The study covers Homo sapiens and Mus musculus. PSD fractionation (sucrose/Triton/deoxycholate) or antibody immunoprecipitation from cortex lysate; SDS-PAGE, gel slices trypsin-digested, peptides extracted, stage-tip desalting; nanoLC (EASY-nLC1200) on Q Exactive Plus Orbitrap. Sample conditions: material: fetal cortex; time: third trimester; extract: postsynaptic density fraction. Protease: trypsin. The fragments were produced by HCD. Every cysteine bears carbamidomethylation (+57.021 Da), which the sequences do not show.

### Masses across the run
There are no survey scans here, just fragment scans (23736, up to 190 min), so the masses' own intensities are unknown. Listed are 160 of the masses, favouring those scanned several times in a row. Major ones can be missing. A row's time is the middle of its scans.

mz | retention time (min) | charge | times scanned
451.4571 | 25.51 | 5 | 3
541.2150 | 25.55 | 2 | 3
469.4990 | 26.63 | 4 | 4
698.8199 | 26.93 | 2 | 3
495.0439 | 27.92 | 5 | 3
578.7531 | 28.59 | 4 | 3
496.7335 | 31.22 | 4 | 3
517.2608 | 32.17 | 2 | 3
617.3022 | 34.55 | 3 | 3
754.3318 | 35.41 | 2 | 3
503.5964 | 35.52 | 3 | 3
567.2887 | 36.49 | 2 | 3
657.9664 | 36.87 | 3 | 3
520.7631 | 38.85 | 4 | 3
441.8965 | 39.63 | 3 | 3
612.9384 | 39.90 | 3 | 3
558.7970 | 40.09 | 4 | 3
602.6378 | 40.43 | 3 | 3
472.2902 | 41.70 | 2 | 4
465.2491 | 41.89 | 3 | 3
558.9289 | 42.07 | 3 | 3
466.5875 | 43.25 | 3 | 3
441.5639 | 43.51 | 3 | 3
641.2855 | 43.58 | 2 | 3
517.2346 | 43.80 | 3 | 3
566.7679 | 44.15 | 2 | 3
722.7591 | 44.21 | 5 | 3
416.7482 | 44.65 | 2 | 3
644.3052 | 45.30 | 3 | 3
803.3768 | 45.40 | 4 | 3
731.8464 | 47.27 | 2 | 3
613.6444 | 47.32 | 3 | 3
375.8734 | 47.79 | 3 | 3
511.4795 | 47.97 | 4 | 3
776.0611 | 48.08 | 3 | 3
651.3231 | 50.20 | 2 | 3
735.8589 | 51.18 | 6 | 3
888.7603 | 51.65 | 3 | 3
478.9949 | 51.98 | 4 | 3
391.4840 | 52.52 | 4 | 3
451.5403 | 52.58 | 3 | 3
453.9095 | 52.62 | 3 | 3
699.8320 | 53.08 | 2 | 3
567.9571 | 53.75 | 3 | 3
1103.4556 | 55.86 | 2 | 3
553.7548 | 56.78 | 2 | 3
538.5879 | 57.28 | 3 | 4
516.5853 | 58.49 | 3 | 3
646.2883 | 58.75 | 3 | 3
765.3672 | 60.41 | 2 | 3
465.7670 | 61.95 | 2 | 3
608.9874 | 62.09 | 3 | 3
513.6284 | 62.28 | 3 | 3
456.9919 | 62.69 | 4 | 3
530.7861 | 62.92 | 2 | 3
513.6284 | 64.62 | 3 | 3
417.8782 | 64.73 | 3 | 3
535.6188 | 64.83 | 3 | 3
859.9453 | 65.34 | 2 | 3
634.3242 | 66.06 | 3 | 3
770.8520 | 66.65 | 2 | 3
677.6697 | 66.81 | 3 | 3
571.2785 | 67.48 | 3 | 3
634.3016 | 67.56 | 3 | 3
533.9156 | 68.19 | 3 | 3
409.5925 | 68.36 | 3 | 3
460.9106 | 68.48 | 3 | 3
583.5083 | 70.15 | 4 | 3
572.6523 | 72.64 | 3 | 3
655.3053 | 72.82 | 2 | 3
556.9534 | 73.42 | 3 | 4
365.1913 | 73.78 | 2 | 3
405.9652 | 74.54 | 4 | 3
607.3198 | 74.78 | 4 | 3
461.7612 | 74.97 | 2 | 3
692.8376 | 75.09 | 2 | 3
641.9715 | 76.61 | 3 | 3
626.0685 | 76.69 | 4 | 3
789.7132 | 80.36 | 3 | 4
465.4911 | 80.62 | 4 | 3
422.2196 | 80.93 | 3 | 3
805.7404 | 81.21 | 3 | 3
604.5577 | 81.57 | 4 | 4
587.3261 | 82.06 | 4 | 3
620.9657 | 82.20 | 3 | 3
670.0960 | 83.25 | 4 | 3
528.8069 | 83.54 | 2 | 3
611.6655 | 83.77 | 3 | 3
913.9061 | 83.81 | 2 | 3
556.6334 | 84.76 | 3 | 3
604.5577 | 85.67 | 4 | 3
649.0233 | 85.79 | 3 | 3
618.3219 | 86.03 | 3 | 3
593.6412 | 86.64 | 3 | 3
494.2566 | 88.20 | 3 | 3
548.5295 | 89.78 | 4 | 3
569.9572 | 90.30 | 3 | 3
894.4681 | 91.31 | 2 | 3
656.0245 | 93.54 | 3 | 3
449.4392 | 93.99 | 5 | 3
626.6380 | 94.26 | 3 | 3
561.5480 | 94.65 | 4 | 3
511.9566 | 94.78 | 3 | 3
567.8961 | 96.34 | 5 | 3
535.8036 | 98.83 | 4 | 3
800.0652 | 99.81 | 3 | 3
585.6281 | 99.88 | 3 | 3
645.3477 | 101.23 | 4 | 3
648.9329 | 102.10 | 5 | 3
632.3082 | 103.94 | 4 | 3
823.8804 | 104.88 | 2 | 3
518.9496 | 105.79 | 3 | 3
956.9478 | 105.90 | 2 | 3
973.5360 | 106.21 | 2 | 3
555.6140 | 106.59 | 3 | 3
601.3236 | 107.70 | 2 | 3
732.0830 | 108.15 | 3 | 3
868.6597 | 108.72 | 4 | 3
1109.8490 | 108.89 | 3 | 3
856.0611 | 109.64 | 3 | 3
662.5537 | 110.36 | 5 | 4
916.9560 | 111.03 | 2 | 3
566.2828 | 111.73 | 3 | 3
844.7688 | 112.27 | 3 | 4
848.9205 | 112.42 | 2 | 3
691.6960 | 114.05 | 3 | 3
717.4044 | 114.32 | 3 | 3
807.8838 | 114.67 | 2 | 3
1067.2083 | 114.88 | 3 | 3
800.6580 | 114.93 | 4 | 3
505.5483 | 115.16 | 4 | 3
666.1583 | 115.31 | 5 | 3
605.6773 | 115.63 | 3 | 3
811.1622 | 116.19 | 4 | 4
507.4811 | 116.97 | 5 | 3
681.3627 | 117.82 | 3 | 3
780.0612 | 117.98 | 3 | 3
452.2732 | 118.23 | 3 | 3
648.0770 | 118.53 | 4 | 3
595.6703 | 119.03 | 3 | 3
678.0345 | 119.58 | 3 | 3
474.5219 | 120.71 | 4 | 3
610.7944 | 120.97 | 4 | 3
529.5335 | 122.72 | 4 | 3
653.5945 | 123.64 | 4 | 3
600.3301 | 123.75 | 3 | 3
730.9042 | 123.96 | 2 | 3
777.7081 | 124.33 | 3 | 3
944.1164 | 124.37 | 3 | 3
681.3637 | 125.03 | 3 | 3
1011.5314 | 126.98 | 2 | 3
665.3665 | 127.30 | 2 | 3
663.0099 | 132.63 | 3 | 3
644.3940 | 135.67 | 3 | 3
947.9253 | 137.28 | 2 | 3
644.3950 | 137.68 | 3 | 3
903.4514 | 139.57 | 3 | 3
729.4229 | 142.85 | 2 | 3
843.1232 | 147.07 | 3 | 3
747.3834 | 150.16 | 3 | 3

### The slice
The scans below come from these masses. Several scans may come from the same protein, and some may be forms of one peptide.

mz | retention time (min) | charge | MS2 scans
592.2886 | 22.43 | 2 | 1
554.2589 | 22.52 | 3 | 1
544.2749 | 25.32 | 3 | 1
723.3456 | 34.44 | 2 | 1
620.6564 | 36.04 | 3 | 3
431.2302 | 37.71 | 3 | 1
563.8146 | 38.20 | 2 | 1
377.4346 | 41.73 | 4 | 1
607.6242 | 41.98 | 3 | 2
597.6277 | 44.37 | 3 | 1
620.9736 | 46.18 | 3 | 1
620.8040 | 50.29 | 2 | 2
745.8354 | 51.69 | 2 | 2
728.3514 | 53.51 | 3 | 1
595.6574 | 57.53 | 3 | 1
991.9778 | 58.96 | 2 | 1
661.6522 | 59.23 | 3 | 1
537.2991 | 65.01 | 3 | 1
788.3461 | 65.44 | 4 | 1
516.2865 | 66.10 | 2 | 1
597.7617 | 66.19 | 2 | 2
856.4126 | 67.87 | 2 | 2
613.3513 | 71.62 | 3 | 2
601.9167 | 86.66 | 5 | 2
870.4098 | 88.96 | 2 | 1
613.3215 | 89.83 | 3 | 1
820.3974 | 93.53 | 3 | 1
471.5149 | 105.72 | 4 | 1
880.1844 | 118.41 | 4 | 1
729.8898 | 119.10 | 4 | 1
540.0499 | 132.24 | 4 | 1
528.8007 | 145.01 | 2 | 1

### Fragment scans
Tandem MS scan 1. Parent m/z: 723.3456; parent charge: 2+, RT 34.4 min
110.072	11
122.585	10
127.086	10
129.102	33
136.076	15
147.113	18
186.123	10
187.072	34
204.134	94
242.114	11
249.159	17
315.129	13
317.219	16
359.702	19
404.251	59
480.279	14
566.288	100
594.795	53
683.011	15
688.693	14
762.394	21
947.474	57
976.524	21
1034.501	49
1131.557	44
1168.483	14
Ranked matches:
1. ADAGPSGQGDSVSIGK - 99%
Protein: G protein-regulated inducer of neurite outgrowth 1 (GPRIN1, Q7Z2K8)
Ion assignments:
129.102: y1-H2O
147.113: y1
186.123: y2-H2O
187.072: b2
204.134: y2
242.114: internal GPS
315.129: b4
317.219: y3
404.251: y4
566.288: y12^2
594.795: y13^2
762.394: y8
947.474: y10
1034.501: y11
1131.557: y12

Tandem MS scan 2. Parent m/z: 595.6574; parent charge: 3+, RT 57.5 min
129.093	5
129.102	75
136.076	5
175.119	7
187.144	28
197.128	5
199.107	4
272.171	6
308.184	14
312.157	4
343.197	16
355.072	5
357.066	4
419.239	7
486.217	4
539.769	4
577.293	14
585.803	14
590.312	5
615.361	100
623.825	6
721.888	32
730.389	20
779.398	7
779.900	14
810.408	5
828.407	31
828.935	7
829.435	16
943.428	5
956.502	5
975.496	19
Ranked matches:
1. KVDPVSSDKVDPVFPR - 99%
Protein: G protein-regulated inducer of neurite outgrowth 1 (GPRIN1, Q7Z2K8)
Ion assignments:
175.119: y1
197.128: internal PV
272.171: y2
308.184: y5^2
312.157: internal VDP
343.197: b3
419.239: y3
486.217: internal PVSSD
577.293: b11-NH3^2
585.803: b11^2
615.361: y5
623.825: y11^2
721.888: y13^2
730.389: y6
779.398: y14^2
828.407: b8
828.935: y15^2
956.502: b9

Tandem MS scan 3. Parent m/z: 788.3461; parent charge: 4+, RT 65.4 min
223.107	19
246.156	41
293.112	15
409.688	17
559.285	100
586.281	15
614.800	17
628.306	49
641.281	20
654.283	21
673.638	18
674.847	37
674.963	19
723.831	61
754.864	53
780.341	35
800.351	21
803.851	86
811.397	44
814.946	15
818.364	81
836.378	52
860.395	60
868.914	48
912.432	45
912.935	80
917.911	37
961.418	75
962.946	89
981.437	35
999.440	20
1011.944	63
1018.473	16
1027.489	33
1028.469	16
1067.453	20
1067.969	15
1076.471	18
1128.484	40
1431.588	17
Ranked matches:
1. TPQASTYSYETSDLCYTAEKKS[Phospho]PSEAR - 75%
2. PTQASTYSYETSDLCYT[Phospho]AEKKSPSEAR - 5%
Protein: Microtubule-associated protein 1B (MAP1B, P46821), if the peptide is right
Ion assignments under the best match:
223.107: y4-NH3^2
246.156: y2
293.112: internal YE
559.285: y5
586.281: b6
628.306: y6-H3PO4
641.281: y16^3
674.847: y12-H3PO4^2
674.963: y17^3
723.831: y12^2
754.864: y13-H3PO4^2
803.851: y13^2
811.397: y14-H3PO4^2
818.364: b8-H2O
836.378: b8
860.395: y14^2
868.914: y15-H3PO4^2
912.432: y16-H3PO4^2
912.935: y16-H3PO4^2+i
917.911: y15^2
961.418: y16^2
962.946: y17-H3PO4^2
981.437: b9-H2O
999.440: b9
1011.944: y17^2
1027.489: y18-H3PO4^2
1067.453: y18-H2O^2
1067.969: y18-NH3^2
1076.471: y18^2
1128.484: b10
1431.588: b13

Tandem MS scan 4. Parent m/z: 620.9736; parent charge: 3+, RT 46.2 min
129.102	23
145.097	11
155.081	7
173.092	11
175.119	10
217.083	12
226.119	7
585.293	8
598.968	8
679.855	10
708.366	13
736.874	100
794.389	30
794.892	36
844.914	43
Ranked matches:
1. ATTDGGDGTSSEQIRIPR - 90%
Protein: Contactin-3 (CNTN3, Q9P232)
Ion assignments:
145.097: a2
155.081: b2-H2O
173.092: b2
175.119: y1
217.083: internal TD
679.855: y12^2
708.366: y13^2
736.874: y14^2
794.389: y15^2
794.892: y15^2+i
844.914: y16^2

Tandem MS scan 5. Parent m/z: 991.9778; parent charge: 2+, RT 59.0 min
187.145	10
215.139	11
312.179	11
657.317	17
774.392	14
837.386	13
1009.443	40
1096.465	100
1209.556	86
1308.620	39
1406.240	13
Ranked matches:
1. TLTSSGQVISGDACAATSTR - 90%
Protein: Kinesin-like protein KIF21B (KIF21B, O75037)
Ion assignments:
187.145: a2
215.139: b2
657.317: b7-H2O
774.392: b8
837.386: y8
1009.443: y10
1096.465: y11
1209.556: y12
1308.620: y13

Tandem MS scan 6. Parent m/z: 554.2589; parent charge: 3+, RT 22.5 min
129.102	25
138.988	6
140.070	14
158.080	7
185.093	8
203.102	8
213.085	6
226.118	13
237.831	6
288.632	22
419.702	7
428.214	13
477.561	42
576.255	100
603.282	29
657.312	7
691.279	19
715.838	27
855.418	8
Ranked matches:
1. ETPQASEKVDPGSCR - 90%
Protein: G protein-regulated inducer of neurite outgrowth 1 (GPRIN1, Q7Z2K8)
Ion assignments:
203.102: a2
213.085: b2-H2O
226.118: internal PQ
288.632: y5^2
477.561: y13^3
576.255: y5
603.282: y11^2
691.279: y6
715.838: y13^2

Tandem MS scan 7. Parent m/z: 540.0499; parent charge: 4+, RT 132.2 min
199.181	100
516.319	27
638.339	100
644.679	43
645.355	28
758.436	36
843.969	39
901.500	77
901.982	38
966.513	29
Ranked matches:
1. LLEDSVSRLEKEIEVLER - 90%
Protein: Paralemmin-1 (PALM, O75781)
Ion assignments:
199.181: a2
516.319: y4
645.355: y5
758.436: y6
843.969: y14^2
901.500: y15^2

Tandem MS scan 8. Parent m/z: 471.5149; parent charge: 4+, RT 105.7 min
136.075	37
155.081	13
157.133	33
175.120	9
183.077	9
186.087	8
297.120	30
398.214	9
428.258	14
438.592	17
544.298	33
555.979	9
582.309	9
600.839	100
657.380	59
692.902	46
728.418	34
Ranked matches:
1. EANLAAIIERLQEKER - 90%
Protein: Stathmin-2 (STMN2, Q93045)
Ion assignments:
175.120: y1
183.077: b2-H2O
186.087: internal AN
297.120: b3-H2O
438.592: y10^3
544.298: y8^2
600.839: y9^2
657.380: y10^2
692.902: y11^2
728.418: y12^2

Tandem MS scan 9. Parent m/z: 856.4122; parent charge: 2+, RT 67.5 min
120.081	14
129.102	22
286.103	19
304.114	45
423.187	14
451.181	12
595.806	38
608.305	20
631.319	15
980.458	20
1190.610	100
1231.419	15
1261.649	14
Ranked matches:
1. STDFAPIKEDFGQEK - 90%
Protein: Microtubule-associated protein 1B (MAP1B, P46821)
Ion assignments:
120.081: Imm-F
129.102: y1-H2O
286.103: b3-H2O
304.114: b3
423.187: a4
451.181: b4
595.806: y10^2
608.305: y5
631.319: y11^2
980.458: y8
1190.610: y10
1261.649: y11

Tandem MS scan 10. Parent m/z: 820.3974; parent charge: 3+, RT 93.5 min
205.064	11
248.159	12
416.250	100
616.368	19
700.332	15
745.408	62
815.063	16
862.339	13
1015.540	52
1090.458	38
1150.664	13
Ranked matches:
1. LDPTCLGM[Oxidation]ADPASVGNVETVPATK - 90%
Protein: G protein-regulated inducer of neurite outgrowth 1 (GPRIN1, Q7Z2K8)
Ion assignments:
205.064: internal GM[Oxidation]
248.159: y2
416.250: y4
616.368: y6
700.332: b6
745.408: y7
1015.540: y10
1090.458: b10

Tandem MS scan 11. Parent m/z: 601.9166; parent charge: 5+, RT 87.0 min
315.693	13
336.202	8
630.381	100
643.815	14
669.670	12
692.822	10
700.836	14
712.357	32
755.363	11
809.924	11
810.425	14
Ranked matches:
1. NKDEEEKLVSNNILHNQQELPTALTK - 60%
Protein: Reticulon-4 (RTN4, Q9NQC3), if the peptide is right
Ion assignments:
315.693: y6^2
630.381: y6
643.815: b11^2
700.836: b12^2

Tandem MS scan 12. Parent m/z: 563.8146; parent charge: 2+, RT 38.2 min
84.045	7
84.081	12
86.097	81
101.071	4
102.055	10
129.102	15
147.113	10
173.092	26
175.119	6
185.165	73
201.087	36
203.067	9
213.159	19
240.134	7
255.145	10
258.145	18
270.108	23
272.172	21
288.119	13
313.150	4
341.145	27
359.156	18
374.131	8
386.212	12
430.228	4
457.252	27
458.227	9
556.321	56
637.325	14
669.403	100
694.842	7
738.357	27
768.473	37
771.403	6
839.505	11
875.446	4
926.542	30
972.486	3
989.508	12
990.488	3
Ranked matches:
1. AESAVIVANPR - 99%
Protein: Reticulon-4 (RTN4, Q9NQC3)
Ion assignments:
84.045: Imm-E-H2O
86.097: Imm-L/I
102.055: Imm-E
173.092: a2
175.119: y1
185.165: internal VI-CO
201.087: b2
213.159: internal VI
240.134: internal SAV-H2O
255.145: y2-NH3
258.145: internal SAV
270.108: b3-H2O
272.172: y2
288.119: b3
341.145: b4-H2O
359.156: b4
386.212: y3
430.228: a5
457.252: y4
458.227: b5
556.321: y5
669.403: y6
768.473: y7
839.505: y8
926.542: y9

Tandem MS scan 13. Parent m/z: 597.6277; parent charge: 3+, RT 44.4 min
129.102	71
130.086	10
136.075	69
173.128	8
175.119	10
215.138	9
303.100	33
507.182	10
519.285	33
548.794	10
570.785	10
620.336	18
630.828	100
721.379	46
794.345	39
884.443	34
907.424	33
Ranked matches:
1. IHEDANGGIYTTGVTSR - 90%
Protein: Kinesin-like protein KIF21B (KIF21B, O75037)
Ion assignments:
136.075: Imm-Y
175.119: y1
519.285: y5
620.336: y6
721.379: y7
794.345: b8
884.443: y8
907.424: b9

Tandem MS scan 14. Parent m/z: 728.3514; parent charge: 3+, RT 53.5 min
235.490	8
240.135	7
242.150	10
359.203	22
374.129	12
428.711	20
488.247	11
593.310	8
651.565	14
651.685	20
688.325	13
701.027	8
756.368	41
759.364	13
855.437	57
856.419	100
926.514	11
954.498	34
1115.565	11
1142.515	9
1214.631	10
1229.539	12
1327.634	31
Ranked matches:
1. VRSSYYVVSGNDPAAEEPSR - 99%
Protein: Microtubule-associated protein 1B (MAP1B, P46821)
Ion assignments:
240.135: internal PAA
359.203: y3
374.129: internal SGND
428.711: y8^2
488.247: y4
593.310: b5
688.325: y6
756.368: b6
759.364: y7
855.437: b7
856.419: y8
926.514: a8
954.498: b8
1142.515: y11
1229.539: y12
1327.634: b12

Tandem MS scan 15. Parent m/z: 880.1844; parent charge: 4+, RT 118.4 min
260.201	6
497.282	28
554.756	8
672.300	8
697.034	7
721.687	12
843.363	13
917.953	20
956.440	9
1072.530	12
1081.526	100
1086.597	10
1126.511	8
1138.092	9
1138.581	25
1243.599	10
Ranked matches:
1. EHEYLGNLSTVLPTEGTLQENVSEASKEVSEK - 60%
Protein: Reticulon-4 (RTN4, Q9NQC3), if the peptide is right
Ion assignments:
672.300: b5
843.363: b7
917.953: y17^2
956.440: b8
1072.530: y20-H2O^2
1081.526: y20^2
1126.511: b10-H2O
1243.599: b11

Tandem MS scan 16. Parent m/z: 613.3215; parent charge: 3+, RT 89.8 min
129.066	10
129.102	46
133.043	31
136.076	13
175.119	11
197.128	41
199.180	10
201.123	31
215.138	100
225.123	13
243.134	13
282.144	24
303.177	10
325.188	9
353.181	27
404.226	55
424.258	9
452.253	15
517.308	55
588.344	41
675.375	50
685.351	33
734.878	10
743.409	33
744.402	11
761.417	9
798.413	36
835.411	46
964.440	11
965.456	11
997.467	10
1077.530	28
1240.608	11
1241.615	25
Ranked matches:
1. EIGAVKYLECSALTQR - 99%
Protein: Ras-related C3 botulinum toxin substrate 1 (RAC1, P63000)
Ion assignments:
129.066: internal GA
133.043: Imm-C(cam)
136.076: Imm-Y
175.119: y1
215.138: a2
225.123: b2-H2O
243.134: b2
282.144: b3-H2O
303.177: y2
353.181: b4-H2O
404.226: y3
452.253: b5-H2O
517.308: y4
588.344: y5
675.375: y6
743.409: b7-H2O
744.402: b7-NH3
761.417: b7
798.413: y14^2
835.411: y7
964.440: y8
1077.530: y9
1240.608: y10

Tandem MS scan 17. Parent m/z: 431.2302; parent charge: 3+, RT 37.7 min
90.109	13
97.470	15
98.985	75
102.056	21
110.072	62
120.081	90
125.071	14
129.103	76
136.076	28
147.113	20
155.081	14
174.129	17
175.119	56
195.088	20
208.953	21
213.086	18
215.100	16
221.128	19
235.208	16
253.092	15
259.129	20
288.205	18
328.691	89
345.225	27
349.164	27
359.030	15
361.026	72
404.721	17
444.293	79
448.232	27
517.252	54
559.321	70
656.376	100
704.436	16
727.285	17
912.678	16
Ranked matches:
1. HGPGVSTPDVAVR - 99%
Protein: Neogenin (NEO1, Q92859)
Ion assignments:
110.072: Imm-H
155.081: internal GP
175.119: y1
195.088: b2
213.086: internal PD
259.129: b6-H2O^2
328.691: y6^2
345.225: y3
349.164: b4
444.293: y4
448.232: b5
517.252: b6-H2O
559.321: y5
656.376: y6

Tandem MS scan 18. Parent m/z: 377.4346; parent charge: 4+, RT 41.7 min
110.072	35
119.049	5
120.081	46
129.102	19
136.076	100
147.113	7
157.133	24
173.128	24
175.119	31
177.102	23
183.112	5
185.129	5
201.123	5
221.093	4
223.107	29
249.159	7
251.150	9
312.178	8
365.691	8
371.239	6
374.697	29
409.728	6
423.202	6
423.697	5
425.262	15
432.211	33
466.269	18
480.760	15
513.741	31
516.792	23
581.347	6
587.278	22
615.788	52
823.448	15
Ranked matches:
1. IYGFYDECKRR - 99%
Protein: Serine/threonine-protein phosphatase PP1-alpha catalytic subunit (PPP1CA, P62136) (or a close relative)
Ion assignments:
120.081: Imm-F
136.076: Imm-Y
175.119: y1
221.093: internal YG
249.159: a2
365.691: y5-H2O^2
374.697: y5^2
423.202: y6-H2O^2
423.697: y6-NH3^2
432.211: y6^2
513.741: y7^2
587.278: y8^2
615.788: y9^2

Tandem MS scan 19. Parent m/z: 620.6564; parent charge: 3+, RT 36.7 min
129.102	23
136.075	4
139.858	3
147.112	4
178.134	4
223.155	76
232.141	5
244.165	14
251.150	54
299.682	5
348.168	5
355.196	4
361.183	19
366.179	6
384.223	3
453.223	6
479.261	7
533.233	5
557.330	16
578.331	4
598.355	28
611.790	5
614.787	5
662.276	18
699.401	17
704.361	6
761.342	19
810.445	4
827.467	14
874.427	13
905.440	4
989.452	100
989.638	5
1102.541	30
Ranked matches:
1. KTEVVM[Oxidation]NSQQTPVGTPK - 99%
Protein: Paralemmin-1 (PALM, O75781)
Ion assignments:
129.102: y1-H2O
147.112: y1
244.165: y2
299.682: y6^2
355.196: internal TPVG
384.223: y4-H2O
453.223: b8^2
557.330: b5
598.355: y6
699.401: y7
704.361: b6
810.445: y8-NH3
827.467: y8
905.440: b8

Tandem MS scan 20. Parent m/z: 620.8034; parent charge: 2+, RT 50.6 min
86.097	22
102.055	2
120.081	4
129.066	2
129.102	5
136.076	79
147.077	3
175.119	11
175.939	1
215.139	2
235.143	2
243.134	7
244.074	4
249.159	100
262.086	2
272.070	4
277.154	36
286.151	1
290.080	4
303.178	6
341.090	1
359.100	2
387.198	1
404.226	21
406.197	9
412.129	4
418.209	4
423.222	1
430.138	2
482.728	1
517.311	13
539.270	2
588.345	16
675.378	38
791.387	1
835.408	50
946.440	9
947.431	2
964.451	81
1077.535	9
Relative to scan 16, the neutral mass is about 597.35 Da lighter. Shared peaks include that scan's y2, y3, y4, y5, y6, y7, y8 and y9.
Ranked matches:
1. YLECSALTQR - 99%
Protein: Ras-related C3 botulinum toxin substrate 1 (RAC1, P63000) (or a close relative)
Ion assignments:
86.097: Imm-L/I
102.055: Imm-E
136.076: Imm-Y
175.119: y1
215.139: internal LT
243.134: internal LE
249.159: a2
262.086: internal EC-CO
272.070: internal EC-H2O
277.154: b2
286.151: y2-NH3
290.080: internal EC
303.178: y2
387.198: y3-NH3
404.226: y3
406.197: b3
418.209: y7^2
482.728: y8^2
517.311: y4
539.270: y9^2
588.345: y5
675.378: y6
835.408: y7
946.440: y8-H2O
947.431: y8-NH3
964.451: y8
1077.535: y9

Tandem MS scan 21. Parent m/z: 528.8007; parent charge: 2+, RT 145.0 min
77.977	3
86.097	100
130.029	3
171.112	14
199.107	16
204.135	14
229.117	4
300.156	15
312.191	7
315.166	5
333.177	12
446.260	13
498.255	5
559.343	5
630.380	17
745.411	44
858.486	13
Ranked matches:
1. [Formyl]-AVLDALLEGK - 90%
Protein: Microtubule-associated protein 1B (MAP1B, P46821) (or a close relative)
Ion assignments:
86.097: Imm-L/I
171.112: a2
199.107: b2
204.135: y2
229.117: internal LD
300.156: internal LDA
312.191: b3
315.166: y3-H2O
333.177: y3
446.260: y4
498.255: b5
559.343: y5
630.380: y6
745.411: y7
858.486: y8

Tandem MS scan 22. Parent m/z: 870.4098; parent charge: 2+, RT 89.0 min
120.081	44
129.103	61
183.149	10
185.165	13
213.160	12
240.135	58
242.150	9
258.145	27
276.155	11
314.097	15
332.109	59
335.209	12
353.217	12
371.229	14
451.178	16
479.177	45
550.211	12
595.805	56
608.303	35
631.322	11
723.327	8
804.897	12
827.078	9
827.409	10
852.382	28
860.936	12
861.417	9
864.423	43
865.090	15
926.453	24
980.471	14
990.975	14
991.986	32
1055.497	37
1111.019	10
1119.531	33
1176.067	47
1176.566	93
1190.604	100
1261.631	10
Compared with scan 9, this peptide measures about 28.00 Da heavier. The peaks in common include that scan's y5, y8, y10, y10^2, y11 and y11^2. Shifted by that mass: that scan's b3 to 332.109, b4 to 479.177.
Ranked matches:
1. [Formyl]-STDFAPIKEDFGQEK - 80%
2. S[Formyl]TDFAPIKEDFGQEK - 5%
Positional isomers that this scan does not fully resolve.
Protein: Microtubule-associated protein 1B (MAP1B, P46821)
Ion assignments under the best match:
120.081: Imm-F
129.103: y1-H2O
258.145: y2-H2O
276.155: y2
314.097: b3-H2O
332.109: b3
353.217: internal IKE-H2O
371.229: internal IKE
451.178: a4
479.177: b4
550.211: b5
595.805: y10^2
608.303: y5
631.322: y11^2
723.327: y6
852.382: y7
980.471: y8
1190.604: y10
1261.631: y11

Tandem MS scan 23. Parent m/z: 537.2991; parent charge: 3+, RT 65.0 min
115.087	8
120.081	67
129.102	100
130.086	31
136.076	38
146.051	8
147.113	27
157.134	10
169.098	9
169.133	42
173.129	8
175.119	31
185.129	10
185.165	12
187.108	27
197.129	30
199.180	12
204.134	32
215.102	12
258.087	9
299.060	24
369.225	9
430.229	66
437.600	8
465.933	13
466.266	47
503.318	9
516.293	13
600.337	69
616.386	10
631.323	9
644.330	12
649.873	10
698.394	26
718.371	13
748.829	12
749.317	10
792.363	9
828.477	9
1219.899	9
Ranked matches:
1. VDPVSLGKAEAIPEGK - 90%
Protein: G protein-regulated inducer of neurite outgrowth 1 (GPRIN1, Q7Z2K8)
Ion assignments:
129.102: y1-H2O
130.086: y1-NH3
147.113: y1
187.108: a2
204.134: y2
215.102: b2
430.229: y4
465.933: y14^3
600.337: y12^2
649.873: y13^2
698.394: y14^2

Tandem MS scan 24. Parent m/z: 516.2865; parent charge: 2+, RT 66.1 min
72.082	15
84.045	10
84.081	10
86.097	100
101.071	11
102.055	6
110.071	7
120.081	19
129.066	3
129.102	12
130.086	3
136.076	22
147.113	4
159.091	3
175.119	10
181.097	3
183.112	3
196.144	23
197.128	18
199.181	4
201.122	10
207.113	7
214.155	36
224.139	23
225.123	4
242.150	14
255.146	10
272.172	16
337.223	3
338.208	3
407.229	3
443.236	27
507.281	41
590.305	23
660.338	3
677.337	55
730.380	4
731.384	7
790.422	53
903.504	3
Ranked matches:
1. QLLSFGNPR - 99%
Protein: Tyrosine-protein kinase Fyn (FYN, P06241)
Ion assignments:
84.045: Imm-Q-NH3
86.097: Imm-L/I
101.071: a1
120.081: Imm-F
175.119: y1
183.112: internal LS-H2O
201.122: internal LS
214.155: a2
224.139: b2-H2O
225.123: b2-NH3
242.150: b2
255.146: y2-NH3
272.172: y2
337.223: b3-H2O
338.208: b3-NH3
443.236: y4
507.281: prec-H2O^2
590.305: y5
677.337: y6
790.422: y7
903.504: y8

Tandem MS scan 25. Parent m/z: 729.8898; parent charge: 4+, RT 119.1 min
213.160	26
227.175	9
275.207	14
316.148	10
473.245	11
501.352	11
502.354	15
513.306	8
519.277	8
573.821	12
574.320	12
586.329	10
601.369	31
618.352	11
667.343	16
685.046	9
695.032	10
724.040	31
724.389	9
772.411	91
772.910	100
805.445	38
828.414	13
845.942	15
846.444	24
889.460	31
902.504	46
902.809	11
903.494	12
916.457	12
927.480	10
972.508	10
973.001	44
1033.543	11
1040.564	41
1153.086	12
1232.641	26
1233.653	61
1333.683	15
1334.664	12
Ranked matches:
1. VIGDKVLGEEVSFPLTGCLGQVVEDKK - 99%
Protein: cGMP-dependent 3',5'-cyclic phosphodiesterase (PDE2A, O00408)
Ion assignments:
213.160: b2
275.207: y2
316.148: internal EVS
513.306: b5
519.277: y4
618.352: y5
667.343: y12^2
772.411: y14^2
772.910: y14^2+i
845.942: y15^2
846.444: y15^2+i
889.460: y16^2
902.504: y8
1040.564: b10
1153.086: y21^2
1232.641: y11
1333.683: y12

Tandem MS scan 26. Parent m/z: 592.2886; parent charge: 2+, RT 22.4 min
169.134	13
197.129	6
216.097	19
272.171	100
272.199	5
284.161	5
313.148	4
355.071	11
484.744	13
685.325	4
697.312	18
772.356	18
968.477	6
Ranked matches:
1. TNPVSSGPGDPR - 90%
Protein: G protein-regulated inducer of neurite outgrowth 1 (GPRIN1, Q7Z2K8)
Ion assignments:
169.134: internal PV-CO
197.129: internal PV
216.097: b2
272.171: y2
284.161: internal PVS
313.148: b3
484.744: y10^2
685.325: y7
772.356: y8
968.477: y10

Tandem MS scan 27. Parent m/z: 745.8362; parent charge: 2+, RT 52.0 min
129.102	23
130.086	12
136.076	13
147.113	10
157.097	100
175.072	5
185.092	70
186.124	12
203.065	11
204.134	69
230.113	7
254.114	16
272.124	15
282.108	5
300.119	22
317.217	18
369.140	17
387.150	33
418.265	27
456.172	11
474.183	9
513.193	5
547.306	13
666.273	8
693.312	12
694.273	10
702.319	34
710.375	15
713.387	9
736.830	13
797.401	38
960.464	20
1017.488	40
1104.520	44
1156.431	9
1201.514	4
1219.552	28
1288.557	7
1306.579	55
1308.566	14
Ranked matches:
1. SPSDSGYSYETIGK - 99%
Protein: Microtubule-associated protein 1B (MAP1B, P46821)
Ion assignments:
129.102: y1-H2O
130.086: y1-NH3
136.076: Imm-Y
147.113: y1
157.097: a2
175.072: internal SD-CO
185.092: b2
186.124: y2-H2O
203.065: internal SD
204.134: y2
254.114: b3-H2O
272.124: b3
282.108: internal PSD-H2O
300.119: internal PSD
317.217: y3
369.140: b4-H2O
387.150: b4
418.265: y4
456.172: b5-H2O
474.183: b5
513.193: b6-H2O
547.306: y5
666.273: a7
693.312: y13-H2O^2
694.273: b7
702.319: y13^2
710.375: y6
736.830: prec-H2O^2
797.401: y7
960.464: y8
1017.488: y9
1104.520: y10
1156.431: b11-H2O
1219.552: y11
1288.557: y12-H2O
1306.579: y12

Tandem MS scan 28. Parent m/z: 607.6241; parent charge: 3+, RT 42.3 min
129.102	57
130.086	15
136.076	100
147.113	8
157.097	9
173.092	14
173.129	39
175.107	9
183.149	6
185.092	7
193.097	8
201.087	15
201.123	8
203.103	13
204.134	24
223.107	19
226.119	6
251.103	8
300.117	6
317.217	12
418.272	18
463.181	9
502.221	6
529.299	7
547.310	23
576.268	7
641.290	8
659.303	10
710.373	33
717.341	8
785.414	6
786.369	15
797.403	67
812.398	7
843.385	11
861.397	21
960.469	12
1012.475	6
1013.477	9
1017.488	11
Against scan 27, this peptide measures about 330.19 Da heavier. Shared peaks include scan 27's y2, y3, y4, y5, y6, y7, y8 and y9. Shifted by that mass: that scan's b4 to 717.341 (b7 here).
Ranked matches:
1. TTKSPSDSGYSYETIGK - 99%
Protein: Microtubule-associated protein 1B (MAP1B, P46821)
Ion assignments:
129.102: y1-H2O
130.086: y1-NH3
136.076: Imm-Y
147.113: y1
157.097: b3-H2O^2
175.107: a2
185.092: b2-H2O
201.123: y4-NH3^2
203.103: b2
204.134: y2
223.107: internal YS-CO
251.103: internal YS
300.117: internal PSD
317.217: y3
418.272: y4
529.299: y5-H2O
547.310: y5
710.373: y6
717.341: b7
786.369: b8-H2O
797.403: y7
843.385: b9-H2O
861.397: b9
960.469: y8
1017.488: y9

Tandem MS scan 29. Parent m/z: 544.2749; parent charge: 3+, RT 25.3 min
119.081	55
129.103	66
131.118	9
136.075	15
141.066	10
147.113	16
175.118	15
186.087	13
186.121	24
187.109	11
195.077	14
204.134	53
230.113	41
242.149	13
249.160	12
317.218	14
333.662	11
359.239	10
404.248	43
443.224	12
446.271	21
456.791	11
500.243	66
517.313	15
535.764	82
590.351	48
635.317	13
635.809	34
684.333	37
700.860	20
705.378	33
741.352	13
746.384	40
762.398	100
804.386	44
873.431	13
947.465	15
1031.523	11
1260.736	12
Relative to scan 1, the neutral mass is about 185.13 Da heavier. Shared peaks include scan 1's y1, y2, y3, y4, y8 and y10. Shifted by that mass: scan 1's b4 to 500.243 (b6 here).
Ranked matches:
1. GKADAGPSGQGDSVSIGK - 99%
Protein: G protein-regulated inducer of neurite outgrowth 1 (GPRIN1, Q7Z2K8)
Ion assignments:
129.103: y1-H2O
147.113: y1
186.087: internal GQ
186.121: b2
187.109: y2-NH3
204.134: y2
317.218: y3
333.662: b8-H2O^2
404.248: y4
443.224: b5
500.243: b6
590.351: y6
684.333: b8
705.378: y7
741.352: b9
762.398: y8
873.431: y9-NH3
947.465: y10

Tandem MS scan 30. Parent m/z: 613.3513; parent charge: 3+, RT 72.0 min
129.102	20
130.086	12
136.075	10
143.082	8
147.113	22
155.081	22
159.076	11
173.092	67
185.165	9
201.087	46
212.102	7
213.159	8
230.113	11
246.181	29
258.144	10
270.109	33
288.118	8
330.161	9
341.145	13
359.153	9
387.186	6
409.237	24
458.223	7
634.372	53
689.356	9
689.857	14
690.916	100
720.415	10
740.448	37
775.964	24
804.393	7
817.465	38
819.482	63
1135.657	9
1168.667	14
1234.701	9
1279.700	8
Relative to scan 12, this peptide measures about 711.42 Da heavier. Shared peaks include scan 12's b2, b3, b4 and b5. Moved by the same mass: scan 12's y4 to 1168.667 (y10 here).
Ranked matches:
1. AESAVIVANPREEIIVK - 99%
Protein: Reticulon-4 (RTN4, Q9NQC3)
Ion assignments:
129.102: y1-H2O
130.086: y1-NH3
147.113: y1
159.076: internal SA
173.092: a2
185.165: internal VI-CO
201.087: b2
212.102: internal NP
213.159: internal VI
246.181: y2
258.144: internal SAV
270.109: b3-H2O
288.118: b3
341.145: b4-H2O
359.153: b4
387.186: internal ESAV
458.223: b5
634.372: y11^2
690.916: y12^2
740.448: y13^2
775.964: y14^2
819.482: y15^2
1168.667: y10

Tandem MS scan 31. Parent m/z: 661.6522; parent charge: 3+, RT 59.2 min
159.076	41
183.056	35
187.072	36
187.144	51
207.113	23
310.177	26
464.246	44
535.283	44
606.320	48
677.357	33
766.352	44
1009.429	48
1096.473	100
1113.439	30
Ranked matches:
1. TLTSSGQVISGDACAATSTR - 90%
Protein: Kinesin-like protein KIF21B (KIF21B, O75037)
Ion assignments:
159.076: internal DA-CO
187.072: internal DA
187.144: a2
464.246: y4
535.283: y5
606.320: y6
766.352: y7
1009.429: y10
1096.473: y11

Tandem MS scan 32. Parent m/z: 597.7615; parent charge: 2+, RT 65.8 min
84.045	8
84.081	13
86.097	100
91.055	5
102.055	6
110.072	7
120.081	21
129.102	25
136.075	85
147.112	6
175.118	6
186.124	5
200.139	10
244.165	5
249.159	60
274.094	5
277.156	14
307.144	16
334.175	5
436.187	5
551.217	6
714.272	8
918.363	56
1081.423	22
Ranked matches:
1. IYGFYDECK - 99%
Protein: Serine/threonine-protein phosphatase PP1-alpha catalytic subunit (PPP1CA, P62136) (or a close relative)
Ion assignments:
84.045: Imm-E-H2O
84.081: Imm-K-NH3
86.097: Imm-L/I
102.055: Imm-E
120.081: Imm-F
129.102: y1-H2O
136.075: Imm-Y
147.112: y1
249.159: a2
277.156: b2
307.144: y2
334.175: b3
436.187: y3
551.217: y4
714.272: y5
918.363: y7
1081.423: y8

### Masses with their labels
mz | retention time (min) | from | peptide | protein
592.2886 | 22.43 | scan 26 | TNPVSSGPGDPR | GPRIN1
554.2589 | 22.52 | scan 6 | ETPQASEKVDPGSCR | GPRIN1
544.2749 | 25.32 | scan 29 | GKADAGPSGQGDSVSIGK | GPRIN1
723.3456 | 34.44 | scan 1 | ADAGPSGQGDSVSIGK | GPRIN1
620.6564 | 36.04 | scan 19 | KTEVVM[Oxidation]NSQQTPVGTPK | PALM
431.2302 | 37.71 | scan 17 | HGPGVSTPDVAVR | NEO1
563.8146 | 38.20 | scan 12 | AESAVIVANPR | RTN4
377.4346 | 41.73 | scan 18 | IYGFYDECKRR | PPP1CA (or a close relative)
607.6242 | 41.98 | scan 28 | TTKSPSDSGYSYETIGK | MAP1B
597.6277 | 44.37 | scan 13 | IHEDANGGIYTTGVTSR | KIF21B
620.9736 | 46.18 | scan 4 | ATTDGGDGTSSEQIRIPR | CNTN3
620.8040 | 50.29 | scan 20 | YLECSALTQR | RAC1 (or a close relative)
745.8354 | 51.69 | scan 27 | SPSDSGYSYETIGK | MAP1B
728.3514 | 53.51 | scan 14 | VRSSYYVVSGNDPAAEEPSR | MAP1B
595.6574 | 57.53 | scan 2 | KVDPVSSDKVDPVFPR | GPRIN1
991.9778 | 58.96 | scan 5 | TLTSSGQVISGDACAATSTR | KIF21B
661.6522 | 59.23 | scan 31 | TLTSSGQVISGDACAATSTR | KIF21B
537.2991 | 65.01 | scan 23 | VDPVSLGKAEAIPEGK | GPRIN1
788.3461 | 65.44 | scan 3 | TPQASTYSYETSDLCYTAEKKS[Phospho]PSEAR (uncertain) | MAP1B, if the peptide is right
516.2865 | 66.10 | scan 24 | QLLSFGNPR | FYN
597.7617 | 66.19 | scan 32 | IYGFYDECK | PPP1CA (or a close relative)
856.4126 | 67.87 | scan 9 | STDFAPIKEDFGQEK | MAP1B
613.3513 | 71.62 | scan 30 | AESAVIVANPREEIIVK | RTN4
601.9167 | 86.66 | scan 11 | NKDEEEKLVSNNILHNQQELPTALTK (uncertain) | RTN4, if the peptide is right
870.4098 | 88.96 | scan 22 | [Formyl]-STDFAPIKEDFGQEK (site uncertain) | MAP1B
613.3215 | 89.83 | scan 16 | EIGAVKYLECSALTQR | RAC1
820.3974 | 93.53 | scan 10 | LDPTCLGM[Oxidation]ADPASVGNVETVPATK | GPRIN1
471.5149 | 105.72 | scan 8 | EANLAAIIERLQEKER | STMN2
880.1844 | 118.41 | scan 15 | EHEYLGNLSTVLPTEGTLQENVSEASKEVSEK (uncertain) | RTN4, if the peptide is right
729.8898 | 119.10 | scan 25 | VIGDKVLGEEVSFPLTGCLGQVVEDKK | PDE2A
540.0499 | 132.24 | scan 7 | LLEDSVSRLEKEIEVLER | PALM
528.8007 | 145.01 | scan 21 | [Formyl]-AVLDALLEGK | MAP1B (or a close relative)

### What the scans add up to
- Scans 1, 2, 6, 10, 23, 26 and 29: 7 peptides of G protein-regulated inducer of neurite outgrowth 1 (GPRIN1, Q7Z2K8). These scans cover residues 240-255, 345-368, 487-498, 557-574, 590-605 and 662-676 of its 1008 residues.
- Scans 5, 13 and 31: 2 peptides of Kinesin-like protein KIF21B (KIF21B, O75037). These scans cover residues 176-192 and 1385-1404 of its 1637 residues.
- Scans 7 and 19: 2 peptides of Paralemmin-1 (PALM, O75781). These scans cover residues 83-100 and 131-147 of its 387 residues.
- Scans 9, 14, 21, 22, 27 and 28: 5 peptides of Microtubule-associated protein 1B (MAP1B, P46821). These scans cover residues 1462-1476, 1912-1928 and 2380-2409 of its 2468 residues. 1 of the peptides could also come from a close relative. Scan 3 may belong here too.
- Scans 12 and 30: 2 peptides of Reticulon-4 (RTN4, Q9NQC3). These scans cover residues 310-326 of its 1192 residues. Scans 11 and 15 may belong here too.
- Scans 16 and 20: 2 peptides of Ras-related C3 botulinum toxin substrate 1 (RAC1, P63000). These scans cover residues 148-163 of its 192 residues. 1 of the peptides could also come from a close relative.
- Scans 18 and 32: 2 peptides of Serine/threonine-protein phosphatase PP1-alpha catalytic subunit (PPP1CA, P62136). These scans cover residues 133-143 of its 330 residues. Each could also come from a close relative.